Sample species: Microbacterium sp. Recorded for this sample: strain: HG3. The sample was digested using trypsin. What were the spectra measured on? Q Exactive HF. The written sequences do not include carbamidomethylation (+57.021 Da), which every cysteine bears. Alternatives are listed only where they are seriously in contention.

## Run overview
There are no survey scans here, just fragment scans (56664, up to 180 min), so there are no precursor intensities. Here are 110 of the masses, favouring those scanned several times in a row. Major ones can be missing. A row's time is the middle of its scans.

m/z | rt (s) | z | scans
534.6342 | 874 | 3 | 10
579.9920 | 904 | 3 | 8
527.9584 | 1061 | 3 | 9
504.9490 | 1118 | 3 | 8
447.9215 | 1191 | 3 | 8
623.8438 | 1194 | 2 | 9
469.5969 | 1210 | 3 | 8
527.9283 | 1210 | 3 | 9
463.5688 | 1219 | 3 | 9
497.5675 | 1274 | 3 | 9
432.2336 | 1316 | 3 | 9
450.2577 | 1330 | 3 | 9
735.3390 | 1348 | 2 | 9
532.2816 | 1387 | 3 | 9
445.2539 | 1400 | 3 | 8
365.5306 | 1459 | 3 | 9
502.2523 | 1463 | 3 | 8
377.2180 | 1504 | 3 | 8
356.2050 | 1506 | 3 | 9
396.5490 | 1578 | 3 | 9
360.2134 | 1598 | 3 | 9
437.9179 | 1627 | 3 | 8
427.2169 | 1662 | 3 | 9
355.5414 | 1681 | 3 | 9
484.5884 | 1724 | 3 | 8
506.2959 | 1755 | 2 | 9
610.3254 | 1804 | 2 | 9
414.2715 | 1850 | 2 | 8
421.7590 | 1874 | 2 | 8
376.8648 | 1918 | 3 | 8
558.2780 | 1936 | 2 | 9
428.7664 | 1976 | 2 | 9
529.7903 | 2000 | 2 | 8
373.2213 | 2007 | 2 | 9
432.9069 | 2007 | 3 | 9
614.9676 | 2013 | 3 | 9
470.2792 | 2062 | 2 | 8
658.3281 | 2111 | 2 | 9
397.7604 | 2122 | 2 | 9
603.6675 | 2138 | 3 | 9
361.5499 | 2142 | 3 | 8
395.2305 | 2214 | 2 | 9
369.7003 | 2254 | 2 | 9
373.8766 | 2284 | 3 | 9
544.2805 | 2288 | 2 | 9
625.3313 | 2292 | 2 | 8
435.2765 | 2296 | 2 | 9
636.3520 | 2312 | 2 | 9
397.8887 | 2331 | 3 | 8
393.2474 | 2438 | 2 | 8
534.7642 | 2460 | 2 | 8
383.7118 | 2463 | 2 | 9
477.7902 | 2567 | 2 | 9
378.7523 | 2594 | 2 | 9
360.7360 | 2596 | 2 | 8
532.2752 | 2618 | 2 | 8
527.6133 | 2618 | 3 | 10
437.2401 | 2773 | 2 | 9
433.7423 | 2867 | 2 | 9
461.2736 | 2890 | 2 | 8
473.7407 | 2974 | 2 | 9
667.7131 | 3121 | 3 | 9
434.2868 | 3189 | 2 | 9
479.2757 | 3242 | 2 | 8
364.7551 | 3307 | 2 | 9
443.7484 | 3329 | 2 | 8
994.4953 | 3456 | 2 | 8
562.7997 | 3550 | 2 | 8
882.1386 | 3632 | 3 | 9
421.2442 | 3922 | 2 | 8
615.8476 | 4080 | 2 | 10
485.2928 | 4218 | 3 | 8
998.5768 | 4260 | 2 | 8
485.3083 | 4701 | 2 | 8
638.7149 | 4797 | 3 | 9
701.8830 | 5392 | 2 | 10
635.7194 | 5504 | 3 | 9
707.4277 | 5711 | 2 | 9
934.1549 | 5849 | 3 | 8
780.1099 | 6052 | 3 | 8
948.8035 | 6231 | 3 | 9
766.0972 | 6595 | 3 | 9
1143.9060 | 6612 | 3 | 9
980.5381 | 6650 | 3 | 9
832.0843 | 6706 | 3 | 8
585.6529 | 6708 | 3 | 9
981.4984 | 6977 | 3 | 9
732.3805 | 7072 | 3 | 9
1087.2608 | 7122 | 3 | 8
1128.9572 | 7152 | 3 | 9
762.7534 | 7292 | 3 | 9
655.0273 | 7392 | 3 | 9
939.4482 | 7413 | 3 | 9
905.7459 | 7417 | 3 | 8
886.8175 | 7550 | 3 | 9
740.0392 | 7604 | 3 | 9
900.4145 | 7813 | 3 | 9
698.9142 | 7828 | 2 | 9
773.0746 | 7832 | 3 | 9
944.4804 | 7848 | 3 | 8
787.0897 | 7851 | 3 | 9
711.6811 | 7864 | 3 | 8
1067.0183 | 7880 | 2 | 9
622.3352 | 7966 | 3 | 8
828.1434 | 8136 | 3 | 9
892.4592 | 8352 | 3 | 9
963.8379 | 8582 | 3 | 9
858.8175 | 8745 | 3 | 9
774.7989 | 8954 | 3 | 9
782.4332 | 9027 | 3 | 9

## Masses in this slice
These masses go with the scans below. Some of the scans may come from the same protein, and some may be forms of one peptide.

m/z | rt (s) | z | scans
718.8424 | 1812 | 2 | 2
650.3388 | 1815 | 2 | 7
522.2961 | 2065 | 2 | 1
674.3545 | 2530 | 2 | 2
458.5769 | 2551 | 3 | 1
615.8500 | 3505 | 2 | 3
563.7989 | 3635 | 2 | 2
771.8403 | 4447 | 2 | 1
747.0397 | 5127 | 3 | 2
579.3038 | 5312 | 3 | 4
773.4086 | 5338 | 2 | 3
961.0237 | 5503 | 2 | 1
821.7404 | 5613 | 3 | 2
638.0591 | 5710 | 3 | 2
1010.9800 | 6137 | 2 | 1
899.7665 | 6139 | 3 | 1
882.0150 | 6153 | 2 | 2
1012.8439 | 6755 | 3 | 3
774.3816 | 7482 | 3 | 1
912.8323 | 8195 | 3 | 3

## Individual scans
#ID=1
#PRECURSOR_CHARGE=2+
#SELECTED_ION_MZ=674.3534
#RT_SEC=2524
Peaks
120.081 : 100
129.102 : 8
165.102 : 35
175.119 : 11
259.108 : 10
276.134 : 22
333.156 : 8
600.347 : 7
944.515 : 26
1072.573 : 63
Proposed peptide: FQGAGSSLINPTR
Assignment confidence: 90%
Source protein: Exo-alpha-(1->6)-L-arabinopyranosidase (MLI01_27100, A0A4Y4B7H8, Microbacterium maritypicum)
Labelled peaks:
120.08: imm F
175.12: y1
259.11: b2-17
276.13: b2
333.16: b3
600.35: y5
944.52: y9
1072.57: y11

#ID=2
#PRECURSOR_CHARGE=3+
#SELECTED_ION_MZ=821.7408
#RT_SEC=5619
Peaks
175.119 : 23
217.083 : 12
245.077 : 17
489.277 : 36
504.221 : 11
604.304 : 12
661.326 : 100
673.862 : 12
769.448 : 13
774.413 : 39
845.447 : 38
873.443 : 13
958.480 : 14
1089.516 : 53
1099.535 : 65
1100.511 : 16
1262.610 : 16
Proposed peptide: ASGVKLDADTMTAIDEALGDTVNR
Assignment confidence: 90%
Source protein: Aldo/keto reductase family protein (NMQ05_16150, A0ACD4B5G6, Microbacterium maritypicum)
Labelled peaks:
175.12: y1
217.08: int DT
245.08: int DE
489.28: y4
604.30: y5
661.33: y6
774.41: y7
845.45: y8
958.48: b10
1089.52: b11

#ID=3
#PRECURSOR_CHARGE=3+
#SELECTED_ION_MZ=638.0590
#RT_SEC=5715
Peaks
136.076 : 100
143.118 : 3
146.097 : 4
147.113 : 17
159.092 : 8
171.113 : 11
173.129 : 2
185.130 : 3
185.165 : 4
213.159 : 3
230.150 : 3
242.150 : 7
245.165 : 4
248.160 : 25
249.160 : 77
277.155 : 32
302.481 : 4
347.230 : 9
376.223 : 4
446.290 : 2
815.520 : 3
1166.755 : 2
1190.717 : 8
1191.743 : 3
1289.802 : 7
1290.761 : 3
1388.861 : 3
Proposed peptide: YLVAALDAGIRPLLVVTK
Assignment confidence: 90%
Source protein: Ribosome small subunit-dependent GTPase A (rsgA, A0ACD4B227, Microbacterium maritypicum)
Labelled peaks:
136.08: imm Y
143.12: int VA-28
147.11: y1
171.11: int VA
185.13: int AL
185.17: int LV-28
213.16: int LV
230.15: y2-18
242.15: int VAA
248.16: y2
249.16: a2
277.16: b2
347.23: y3
376.22: b3
1166.76: y11

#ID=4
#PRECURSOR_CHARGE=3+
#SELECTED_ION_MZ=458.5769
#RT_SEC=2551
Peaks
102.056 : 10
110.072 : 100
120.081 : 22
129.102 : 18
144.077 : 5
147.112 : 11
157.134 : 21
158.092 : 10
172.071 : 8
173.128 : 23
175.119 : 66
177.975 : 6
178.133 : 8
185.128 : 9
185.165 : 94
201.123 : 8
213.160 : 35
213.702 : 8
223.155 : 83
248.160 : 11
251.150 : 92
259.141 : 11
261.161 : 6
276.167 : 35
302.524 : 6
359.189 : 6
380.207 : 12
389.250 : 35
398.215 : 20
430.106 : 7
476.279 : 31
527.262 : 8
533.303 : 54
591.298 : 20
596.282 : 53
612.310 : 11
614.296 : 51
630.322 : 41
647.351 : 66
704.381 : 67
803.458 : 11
Proposed peptide: HIFESINGSLTR
Assignment confidence: 99%
Source protein: Aldo/keto reductase family protein (NMQ05_16150, A0ACD4B5G6, Microbacterium maritypicum)
Labelled peaks:
102.06: imm E
110.07: imm H
120.08: imm F
144.08: int NG-28
158.09: y1-17
172.07: int NG
173.13: int SI-28
175.12: y1
201.12: int SI
223.16: a2
251.15: b2
259.14: y2-17
261.16: int IF
276.17: y2
380.21: b3-18
389.25: y3
398.22: b3
476.28: y4
527.26: b4
533.30: y5
591.30: b11-18^2+
596.28: b5-18
614.30: b5
630.32: y6-17
647.35: y6

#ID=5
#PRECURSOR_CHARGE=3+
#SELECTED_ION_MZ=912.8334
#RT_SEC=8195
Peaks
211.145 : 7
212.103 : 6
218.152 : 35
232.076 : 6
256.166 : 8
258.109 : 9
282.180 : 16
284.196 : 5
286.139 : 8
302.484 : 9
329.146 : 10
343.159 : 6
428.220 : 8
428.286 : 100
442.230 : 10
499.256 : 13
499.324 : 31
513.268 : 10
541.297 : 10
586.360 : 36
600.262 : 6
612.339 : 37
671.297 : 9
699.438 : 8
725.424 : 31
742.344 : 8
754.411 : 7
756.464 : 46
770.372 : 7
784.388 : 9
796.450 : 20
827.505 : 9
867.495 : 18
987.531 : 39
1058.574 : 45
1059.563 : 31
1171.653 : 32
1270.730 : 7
Proposed peptide: LAAADAVIAAADGGIDAVIACAGISAPIAK
Assignment confidence: 90%
Labelled peaks:
211.15: int PI
218.15: y2
232.08: int AC
256.17: b3
258.11: int AAD
282.18: int API
284.20: int AVI
286.14: int DAV
329.15: int AAAD
428.29: y4
442.23: b5
499.32: y5
513.27: b6
586.36: y6
612.34: b7
699.44: y7
725.42: b8
756.46: y8
796.45: b9
827.51: y9
867.50: b10
987.53: y10
1058.57: y11
1171.65: y12
1270.73: y13

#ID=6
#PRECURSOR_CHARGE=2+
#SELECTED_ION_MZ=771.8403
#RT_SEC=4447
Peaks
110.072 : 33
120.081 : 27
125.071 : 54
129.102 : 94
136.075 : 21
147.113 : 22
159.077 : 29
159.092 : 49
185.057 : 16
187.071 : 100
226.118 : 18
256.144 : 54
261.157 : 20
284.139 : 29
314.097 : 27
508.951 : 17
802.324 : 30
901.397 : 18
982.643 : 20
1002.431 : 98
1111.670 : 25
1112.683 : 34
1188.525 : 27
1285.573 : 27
Proposed peptide: DAAPWTVMCSYNK
Assignment confidence: 99%
Source protein: Exo-alpha-(1->6)-L-arabinopyranosidase (MLI01_27100, A0A4Y4B7H8, Microbacterium maritypicum)
Labelled peaks:
129.10: y1-18
136.08: imm Y
147.11: y1
159.08: a2
159.09: imm W
187.07: b2
256.14: int PW-28
261.16: y2
284.14: int PW
802.32: y6
901.40: y7
1002.43: y8
1188.53: y9
1285.57: y10

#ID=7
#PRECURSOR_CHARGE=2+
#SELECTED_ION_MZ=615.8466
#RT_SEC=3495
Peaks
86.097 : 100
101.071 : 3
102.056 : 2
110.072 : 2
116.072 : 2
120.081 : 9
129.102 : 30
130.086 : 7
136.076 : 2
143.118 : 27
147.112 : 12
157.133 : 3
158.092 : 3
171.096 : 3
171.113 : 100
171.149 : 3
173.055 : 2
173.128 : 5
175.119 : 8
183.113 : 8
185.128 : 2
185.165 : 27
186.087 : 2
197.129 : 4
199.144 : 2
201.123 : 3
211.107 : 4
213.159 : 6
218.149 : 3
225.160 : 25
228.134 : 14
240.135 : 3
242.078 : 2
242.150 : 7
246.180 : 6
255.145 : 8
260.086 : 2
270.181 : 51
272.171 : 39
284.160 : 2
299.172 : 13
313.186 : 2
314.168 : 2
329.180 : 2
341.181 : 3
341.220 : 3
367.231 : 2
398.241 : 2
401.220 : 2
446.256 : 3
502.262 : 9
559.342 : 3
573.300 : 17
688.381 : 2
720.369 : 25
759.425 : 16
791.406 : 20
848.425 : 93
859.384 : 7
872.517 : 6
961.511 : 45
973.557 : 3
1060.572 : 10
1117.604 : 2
Proposed peptide: VAVIGAFATEPR
Assignment confidence: 99%
Source protein: Exo-alpha-(1->6)-L-arabinopyranosidase (MLI01_27100, A0A4Y4B7H8, Microbacterium maritypicum)
Labelled peaks:
86.10: imm L/I
102.06: imm E
120.08: imm F
143.12: a2
158.09: y1-17
171.11: b2
175.12: y1
185.17: int VI-28
213.16: int VI
242.15: int IGA
255.15: y2-17
270.18: b3
272.17: y2
341.22: int AVIG
502.26: y4
573.30: y5
720.37: y6
791.41: y7
848.43: y8
961.51: y9
1060.57: y10
Probably co-isolated: LGSTIAEIAEVK/2 at m/z 615.85, with y1 147.11, y2 246.18, y5 559.34, y7 759.43, y9 973.56, y11 1117.60

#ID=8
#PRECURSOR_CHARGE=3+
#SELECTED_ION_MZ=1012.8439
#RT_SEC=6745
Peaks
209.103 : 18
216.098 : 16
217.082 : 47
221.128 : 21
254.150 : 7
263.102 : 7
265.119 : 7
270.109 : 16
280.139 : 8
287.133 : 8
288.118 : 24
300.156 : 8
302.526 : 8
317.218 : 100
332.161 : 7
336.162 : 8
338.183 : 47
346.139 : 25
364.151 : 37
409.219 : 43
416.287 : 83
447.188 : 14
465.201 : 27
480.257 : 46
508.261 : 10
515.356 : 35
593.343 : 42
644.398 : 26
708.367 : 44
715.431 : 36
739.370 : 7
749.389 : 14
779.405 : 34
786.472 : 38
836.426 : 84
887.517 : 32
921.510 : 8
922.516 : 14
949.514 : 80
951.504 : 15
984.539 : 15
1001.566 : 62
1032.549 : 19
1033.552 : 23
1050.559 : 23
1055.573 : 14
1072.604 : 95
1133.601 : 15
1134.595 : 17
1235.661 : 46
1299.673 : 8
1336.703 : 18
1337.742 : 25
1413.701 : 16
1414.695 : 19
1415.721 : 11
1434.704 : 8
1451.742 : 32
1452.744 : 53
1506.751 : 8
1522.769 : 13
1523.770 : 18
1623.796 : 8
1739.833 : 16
Proposed peptide: TVHAALDAGITTFDTADTYANTAAEVVLGK
Assignment confidence: 99%
Source protein: Aldo/keto reductase family protein (NMQ05_16150, A0ACD4B5G6, Microbacterium maritypicum)
Labelled peaks:
209.10: int HA
216.10: int NT
217.08: int DT
263.10: int FD
265.12: int TY
270.11: int DTA-18
280.14: int HAA
287.13: int ANT
288.12: int DTA
300.16: int ALD
317.22: y3
338.18: b3
346.14: int TFD-18
364.15: int TFD
409.22: b4
416.29: y4
465.20: int TTFD
480.26: b5
515.36: y5
593.34: b6
644.40: y6
708.37: b7
715.43: y7
779.41: b8
786.47: y8
836.43: b9
887.52: y9
921.51: a10
949.51: b10
984.54: y10-17
1001.57: y10
1032.55: b11-18
1033.55: b11-18 13C
1050.56: b11
1055.57: y11-17
1072.60: y11
1133.60: b12-18
1134.60: b12-18 13C
1235.66: y12
1336.70: y13
1413.70: b14
1414.70: b14 13C
1434.70: y14-17
1451.74: y14
1452.74: y14 13C
1522.77: y15
1523.77: y15 13C

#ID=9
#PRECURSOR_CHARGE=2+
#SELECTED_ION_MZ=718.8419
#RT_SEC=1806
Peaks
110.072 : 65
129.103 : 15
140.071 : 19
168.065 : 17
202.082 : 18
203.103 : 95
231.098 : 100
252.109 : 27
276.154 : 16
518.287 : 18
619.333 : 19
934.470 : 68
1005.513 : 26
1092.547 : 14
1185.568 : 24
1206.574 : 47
Proposed peptide: TENSASDLTLEEK
Assignment confidence: 99%
Source protein: Exo-alpha-(1->6)-L-arabinopyranosidase (MLI01_27100, A0A4Y4B7H8, Microbacterium maritypicum)
Labelled peaks:
129.10: y1-18
202.08: int NS
203.10: a2
231.10: b2
276.15: y2
518.29: y4
619.33: y5
934.47: y8
1005.51: y9
1092.55: y10
1206.57: y11

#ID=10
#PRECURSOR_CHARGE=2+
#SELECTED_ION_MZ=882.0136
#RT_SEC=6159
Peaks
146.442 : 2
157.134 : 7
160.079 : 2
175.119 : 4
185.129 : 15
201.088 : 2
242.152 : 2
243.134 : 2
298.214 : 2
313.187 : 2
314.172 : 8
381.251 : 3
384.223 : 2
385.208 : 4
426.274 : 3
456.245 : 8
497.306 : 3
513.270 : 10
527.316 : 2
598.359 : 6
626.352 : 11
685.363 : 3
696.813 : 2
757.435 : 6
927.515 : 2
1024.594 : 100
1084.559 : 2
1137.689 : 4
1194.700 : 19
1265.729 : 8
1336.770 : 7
Proposed peptide: IALEAAGIPVAPWVTVR
Assignment confidence: 99%
Labelled peaks:
157.13: a2
175.12: y1
185.13: b2
201.09: int EA
242.15: int AGI
243.13: int LE
298.21: b3
313.19: int AAGI
314.17: int ALE
381.25: int IPVA
385.21: int ALEA
598.36: a7
626.35: b7
757.44: y6
1024.59: y9
1137.69: y10
1194.70: y11
1265.73: y12
1336.77: y13

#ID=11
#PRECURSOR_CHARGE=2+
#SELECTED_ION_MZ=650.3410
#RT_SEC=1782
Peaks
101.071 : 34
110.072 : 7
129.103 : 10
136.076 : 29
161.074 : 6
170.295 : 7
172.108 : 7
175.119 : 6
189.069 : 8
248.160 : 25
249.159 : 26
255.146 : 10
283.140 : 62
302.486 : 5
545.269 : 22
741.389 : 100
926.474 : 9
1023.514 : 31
Proposed peptide: YLPGQPVPEGSR
Assignment confidence: 90%
Source protein: Aldo/keto reductase family protein (NMQ05_16150, A0ACD4B5G6, Microbacterium maritypicum)
Labelled peaks:
101.07: imm Q
136.08: imm Y
175.12: y1
249.16: a2
283.14: int PGQ
545.27: y5
741.39: y7
926.47: y9
1023.51: y10

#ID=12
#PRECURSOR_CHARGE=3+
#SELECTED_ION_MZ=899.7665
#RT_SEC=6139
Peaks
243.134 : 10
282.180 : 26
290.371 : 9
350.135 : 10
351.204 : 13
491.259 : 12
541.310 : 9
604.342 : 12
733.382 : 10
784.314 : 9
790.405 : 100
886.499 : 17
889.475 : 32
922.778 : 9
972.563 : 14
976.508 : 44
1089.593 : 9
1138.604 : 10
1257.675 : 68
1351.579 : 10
Proposed peptide: SDFADTFTQVDAAAPALSVGELSTQR
Assignment confidence: 90%
Source protein: Aminodeoxychorismate lyase (NMQ05_13780, A0ACD4B3C1, Microbacterium maritypicum)
Labelled peaks:
243.13: int EL
282.18: int PAL
350.14: b3
491.26: y4
604.34: y5
733.38: y6
784.31: b7
790.41: y7
889.48: y8
976.51: y9
1089.59: y10
1257.68: y12
1351.58: b13-18

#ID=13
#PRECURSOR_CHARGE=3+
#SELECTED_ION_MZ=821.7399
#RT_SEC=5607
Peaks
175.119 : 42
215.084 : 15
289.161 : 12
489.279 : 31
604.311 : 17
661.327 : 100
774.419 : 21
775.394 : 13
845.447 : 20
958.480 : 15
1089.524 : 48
Same precursor as scan 2 and at about the same time. The peaks in common include scan 2's b10, b11, y1, y4, y5, y6, y7 and y8.
Proposed peptide: ASGVKLDADTMTAIDEALGDTVNR
Assignment confidence: 90%
Source protein: Aldo/keto reductase family protein (NMQ05_16150, A0ACD4B5G6, Microbacterium maritypicum)
Labelled peaks:
175.12: y1
289.16: y2
489.28: y4
604.31: y5
661.33: y6
774.42: y7
845.45: y8
958.48: b10
1089.52: b11

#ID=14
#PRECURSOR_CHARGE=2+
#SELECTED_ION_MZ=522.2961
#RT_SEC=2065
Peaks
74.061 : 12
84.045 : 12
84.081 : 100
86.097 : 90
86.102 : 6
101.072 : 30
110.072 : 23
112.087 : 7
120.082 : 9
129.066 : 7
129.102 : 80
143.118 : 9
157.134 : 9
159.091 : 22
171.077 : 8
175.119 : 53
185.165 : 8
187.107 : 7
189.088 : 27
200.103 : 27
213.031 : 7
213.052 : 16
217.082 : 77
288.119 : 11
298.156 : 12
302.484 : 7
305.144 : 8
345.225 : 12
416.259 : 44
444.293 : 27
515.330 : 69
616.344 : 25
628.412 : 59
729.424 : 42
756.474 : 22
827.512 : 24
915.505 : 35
Proposed peptide: TDAQLVAAVR
Assignment confidence: 99%
Source protein: Exo-alpha-(1->6)-L-arabinopyranosidase (MLI01_27100, A0A4Y4B7H8, Microbacterium maritypicum)
Labelled peaks:
74.06: a1
84.05: imm Q-17
86.10: imm L/I
101.07: imm Q
112.09: imm R-17
175.12: y1
189.09: a2
200.10: int AQ
217.08: b2
288.12: b3
345.23: y3
416.26: y4
515.33: y5
628.41: y6
756.47: y7
827.51: y8

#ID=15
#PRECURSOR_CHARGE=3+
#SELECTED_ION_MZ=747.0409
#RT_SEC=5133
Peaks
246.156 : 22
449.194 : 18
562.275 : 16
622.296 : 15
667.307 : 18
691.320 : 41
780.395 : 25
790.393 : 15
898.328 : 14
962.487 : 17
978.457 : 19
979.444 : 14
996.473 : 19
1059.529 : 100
Proposed peptide: EHLSEALESLAPTAVELGCGR
Assignment confidence: 90%
Labelled peaks:
449.19: y4
562.28: y5
667.31: b6
691.32: y6
780.40: b7
790.39: y7
962.49: y9
978.46: b9-18
996.47: b9
1059.53: y10

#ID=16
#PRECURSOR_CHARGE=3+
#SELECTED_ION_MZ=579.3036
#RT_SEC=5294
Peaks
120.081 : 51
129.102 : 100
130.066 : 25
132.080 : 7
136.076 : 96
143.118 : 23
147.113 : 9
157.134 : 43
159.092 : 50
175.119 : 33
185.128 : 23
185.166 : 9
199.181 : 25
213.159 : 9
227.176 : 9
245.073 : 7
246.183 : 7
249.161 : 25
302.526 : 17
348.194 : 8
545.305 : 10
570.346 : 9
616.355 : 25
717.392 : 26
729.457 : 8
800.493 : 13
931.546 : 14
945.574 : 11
Proposed peptide: ALYIGVSEWTAEQLR
Assignment confidence: 90%
Source protein: Aldo/keto reductase family protein (NMQ05_16150, A0ACD4B5G6, Microbacterium maritypicum)
Labelled peaks:
136.08: imm Y
157.13: a2
159.09: imm W
175.12: y1
185.13: b2
348.19: b3
545.31: y4
717.39: y6

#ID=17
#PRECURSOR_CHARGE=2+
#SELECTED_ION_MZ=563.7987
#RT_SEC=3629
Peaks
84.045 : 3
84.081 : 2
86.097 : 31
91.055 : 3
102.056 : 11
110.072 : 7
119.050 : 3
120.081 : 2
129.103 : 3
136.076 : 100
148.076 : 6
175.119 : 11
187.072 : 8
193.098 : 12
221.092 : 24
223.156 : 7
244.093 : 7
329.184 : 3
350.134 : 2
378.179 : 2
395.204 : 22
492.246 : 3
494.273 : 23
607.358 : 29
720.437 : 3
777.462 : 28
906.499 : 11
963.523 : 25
Proposed peptide: YGEGLLVGYR
Assignment confidence: 99%
Source protein: Exo-alpha-(1->6)-L-arabinopyranosidase (MLI01_27100, A0A4Y4B7H8, Microbacterium maritypicum)
Labelled peaks:
84.05: imm E-18
86.10: imm L/I
102.06: imm E
136.08: imm Y
175.12: y1
187.07: int GE
193.10: a2
221.09: b2
244.09: int GEG
350.13: b3
378.18: y3-17
395.20: y3
494.27: y4
607.36: y5
720.44: y6
777.46: y7
906.50: y8
963.52: y9

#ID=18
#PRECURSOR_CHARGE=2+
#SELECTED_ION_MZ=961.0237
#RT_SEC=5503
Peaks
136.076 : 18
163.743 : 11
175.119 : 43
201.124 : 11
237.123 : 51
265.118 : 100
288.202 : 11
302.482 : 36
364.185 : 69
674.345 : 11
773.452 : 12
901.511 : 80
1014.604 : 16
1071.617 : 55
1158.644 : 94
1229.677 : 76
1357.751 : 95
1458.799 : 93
Proposed peptide: TYVVTGAASGIGAATAELLR
Assignment confidence: 99%
Source protein: SDR family oxidoreductase (F6W70_16630, A0AAD3ZXS6, Microbacterium maritypicum)
Labelled peaks:
136.08: imm Y
175.12: y1
201.12: int VT
237.12: a2
265.12: b2
288.20: y2
364.19: b3
674.35: b7-18
773.45: y7
901.51: y9
1014.60: y10
1071.62: y11
1158.64: y12
1229.68: y13
1357.75: y15
1458.80: y16

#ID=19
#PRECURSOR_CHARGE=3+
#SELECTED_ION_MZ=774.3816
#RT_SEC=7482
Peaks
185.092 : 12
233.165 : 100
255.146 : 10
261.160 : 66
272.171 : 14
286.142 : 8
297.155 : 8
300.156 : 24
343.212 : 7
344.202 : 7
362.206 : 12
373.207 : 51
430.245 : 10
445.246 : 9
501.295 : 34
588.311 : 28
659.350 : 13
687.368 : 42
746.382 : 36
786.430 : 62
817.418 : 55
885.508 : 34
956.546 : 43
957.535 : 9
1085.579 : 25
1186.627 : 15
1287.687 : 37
Proposed peptide: ESMTVDALTSALDAVASASASAPR
Assignment confidence: 90%
Labelled peaks:
255.15: y2-17
272.17: y2
286.14: y6-17^2+
300.16: int DAL
343.21: y3
373.21: int ALTS
430.25: y4
588.31: y6
659.35: y7
746.38: y8
817.42: y9

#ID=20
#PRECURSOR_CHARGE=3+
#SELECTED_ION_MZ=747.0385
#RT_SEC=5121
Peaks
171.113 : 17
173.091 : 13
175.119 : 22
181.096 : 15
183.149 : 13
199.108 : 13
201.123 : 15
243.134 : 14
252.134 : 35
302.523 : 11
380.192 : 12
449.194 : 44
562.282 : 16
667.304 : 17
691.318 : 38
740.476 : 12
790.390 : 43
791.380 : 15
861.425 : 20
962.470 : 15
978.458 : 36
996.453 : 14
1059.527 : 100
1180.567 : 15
Same precursor as scan 15 and at about the same time. Shared peaks include that scan's b6, b9, y4, y5, y6, y7, y9 and y10.
Proposed peptide: EHLSEALESLAPTAVELGCGR
Assignment confidence: 99%
Labelled peaks:
171.11: int AV
173.09: int TA
175.12: y1
181.10: int PT-18
199.11: int PT
201.12: int LS
243.13: int LE
380.19: b3
449.19: y4
562.28: y5
667.30: b6
691.32: y6
790.39: y7
861.43: y8
962.47: y9
978.46: b9-18
996.45: b9
1059.53: y10
1180.57: b11

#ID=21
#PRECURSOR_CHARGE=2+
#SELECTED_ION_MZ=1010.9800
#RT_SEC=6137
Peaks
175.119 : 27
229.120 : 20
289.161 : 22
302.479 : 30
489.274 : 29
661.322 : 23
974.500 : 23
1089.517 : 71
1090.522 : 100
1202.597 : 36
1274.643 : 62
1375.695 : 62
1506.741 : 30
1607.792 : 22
Against scan 13, the neutral mass is about 442.25 Da lighter. Shared peaks include that scan's y1, y2, y4 and y6.
Proposed peptide: LDADTMTAIDEALGDTVNR
Assignment confidence: 90%
Source protein: Aldo/keto reductase family protein (NMQ05_16150, A0ACD4B5G6, Microbacterium maritypicum)
Labelled peaks:
175.12: y1
229.12: b2
289.16: y2
489.27: y4
661.32: y6
974.50: y9
1089.52: y10
1202.60: y11

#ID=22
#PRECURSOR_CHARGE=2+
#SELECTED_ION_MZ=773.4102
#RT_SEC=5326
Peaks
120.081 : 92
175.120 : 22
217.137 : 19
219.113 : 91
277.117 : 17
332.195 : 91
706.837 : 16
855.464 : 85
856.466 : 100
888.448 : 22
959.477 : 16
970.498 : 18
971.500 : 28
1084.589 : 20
Proposed peptide: FALMIDPVAADVQR
Assignment confidence: 90%
Source protein: Aminodeoxychorismate lyase (NMQ05_13780, A0ACD4B3C1, Microbacterium maritypicum)
Labelled peaks:
120.08: imm F
175.12: y1
219.11: b2
332.20: b3
855.46: y8
970.50: y9

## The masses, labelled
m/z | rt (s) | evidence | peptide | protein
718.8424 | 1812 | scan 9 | TENSASDLTLEEK | Exo-alpha-(1->6)-L-arabinopyranosidase (A0A4Y4B7H8)
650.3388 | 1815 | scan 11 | YLPGQPVPEGSR | Aldo/keto reductase family protein (A0ACD4B5G6)
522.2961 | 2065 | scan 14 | TDAQLVAAVR | Exo-alpha-(1->6)-L-arabinopyranosidase (A0A4Y4B7H8)
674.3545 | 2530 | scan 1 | FQGAGSSLINPTR | Exo-alpha-(1->6)-L-arabinopyranosidase (A0A4Y4B7H8)
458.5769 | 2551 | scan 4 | HIFESINGSLTR | Aldo/keto reductase family protein (A0ACD4B5G6)
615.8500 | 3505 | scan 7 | VAVIGAFATEPR | Exo-alpha-(1->6)-L-arabinopyranosidase (A0A4Y4B7H8)
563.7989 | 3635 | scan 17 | YGEGLLVGYR | Exo-alpha-(1->6)-L-arabinopyranosidase (A0A4Y4B7H8)
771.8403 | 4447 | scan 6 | DAAPWTVMCSYNK | Exo-alpha-(1->6)-L-arabinopyranosidase (A0A4Y4B7H8)
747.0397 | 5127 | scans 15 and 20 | EHLSEALESLAPTAVELGCGR | -
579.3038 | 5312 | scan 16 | ALYIGVSEWTAEQLR | Aldo/keto reductase family protein (A0ACD4B5G6)
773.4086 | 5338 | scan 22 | FALMIDPVAADVQR | Aminodeoxychorismate lyase (A0ACD4B3C1)
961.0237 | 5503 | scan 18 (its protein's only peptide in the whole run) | TYVVTGAASGIGAATAELLR | SDR family oxidoreductase (A0AAD3ZXS6) (rests on one peptide)
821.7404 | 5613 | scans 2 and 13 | ASGVKLDADTMTAIDEALGDTVNR | Aldo/keto reductase family protein (A0ACD4B5G6)
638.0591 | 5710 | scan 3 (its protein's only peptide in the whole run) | YLVAALDAGIRPLLVVTK | rsgA (rests on one peptide)
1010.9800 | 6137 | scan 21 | LDADTMTAIDEALGDTVNR | Aldo/keto reductase family protein (A0ACD4B5G6)
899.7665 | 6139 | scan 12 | SDFADTFTQVDAAAPALSVGELSTQR | Aminodeoxychorismate lyase (A0ACD4B3C1)
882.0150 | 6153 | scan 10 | IALEAAGIPVAPWVTVR | -
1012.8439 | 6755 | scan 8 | TVHAALDAGITTFDTADTYANTAAEVVLGK | Aldo/keto reductase family protein (A0ACD4B5G6)
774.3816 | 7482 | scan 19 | ESMTVDALTSALDAVASASASAPR | -
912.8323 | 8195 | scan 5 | LAAADAVIAAADGGIDAVIACAGISAPIAK | -

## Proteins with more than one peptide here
- Scans 1, 6, 7, 9, 14 and 17: 6 peptides of Exo-alpha-(1->6)-L-arabinopyranosidase (MLI01_27100, A0A4Y4B7H8, Microbacterium maritypicum). These scans cover residues 2-14, 186-198, 254-263, 331-355 and 523-532 of its 761 residues.
- Scans 2, 4, 8, 11, 13, 16 and 21: 6 peptides of Aldo/keto reductase family protein (NMQ05_16150, A0ACD4B5G6, Microbacterium maritypicum). These scans cover residues 37-66, 100-111, 147-161, 218-229 and 299-322 of its 337 residues.
- Scans 12 and 22: 2 peptides of Aminodeoxychorismate lyase (NMQ05_13780, A0ACD4B3C1, Microbacterium maritypicum). These scans cover residues 5-44 of its 294 residues.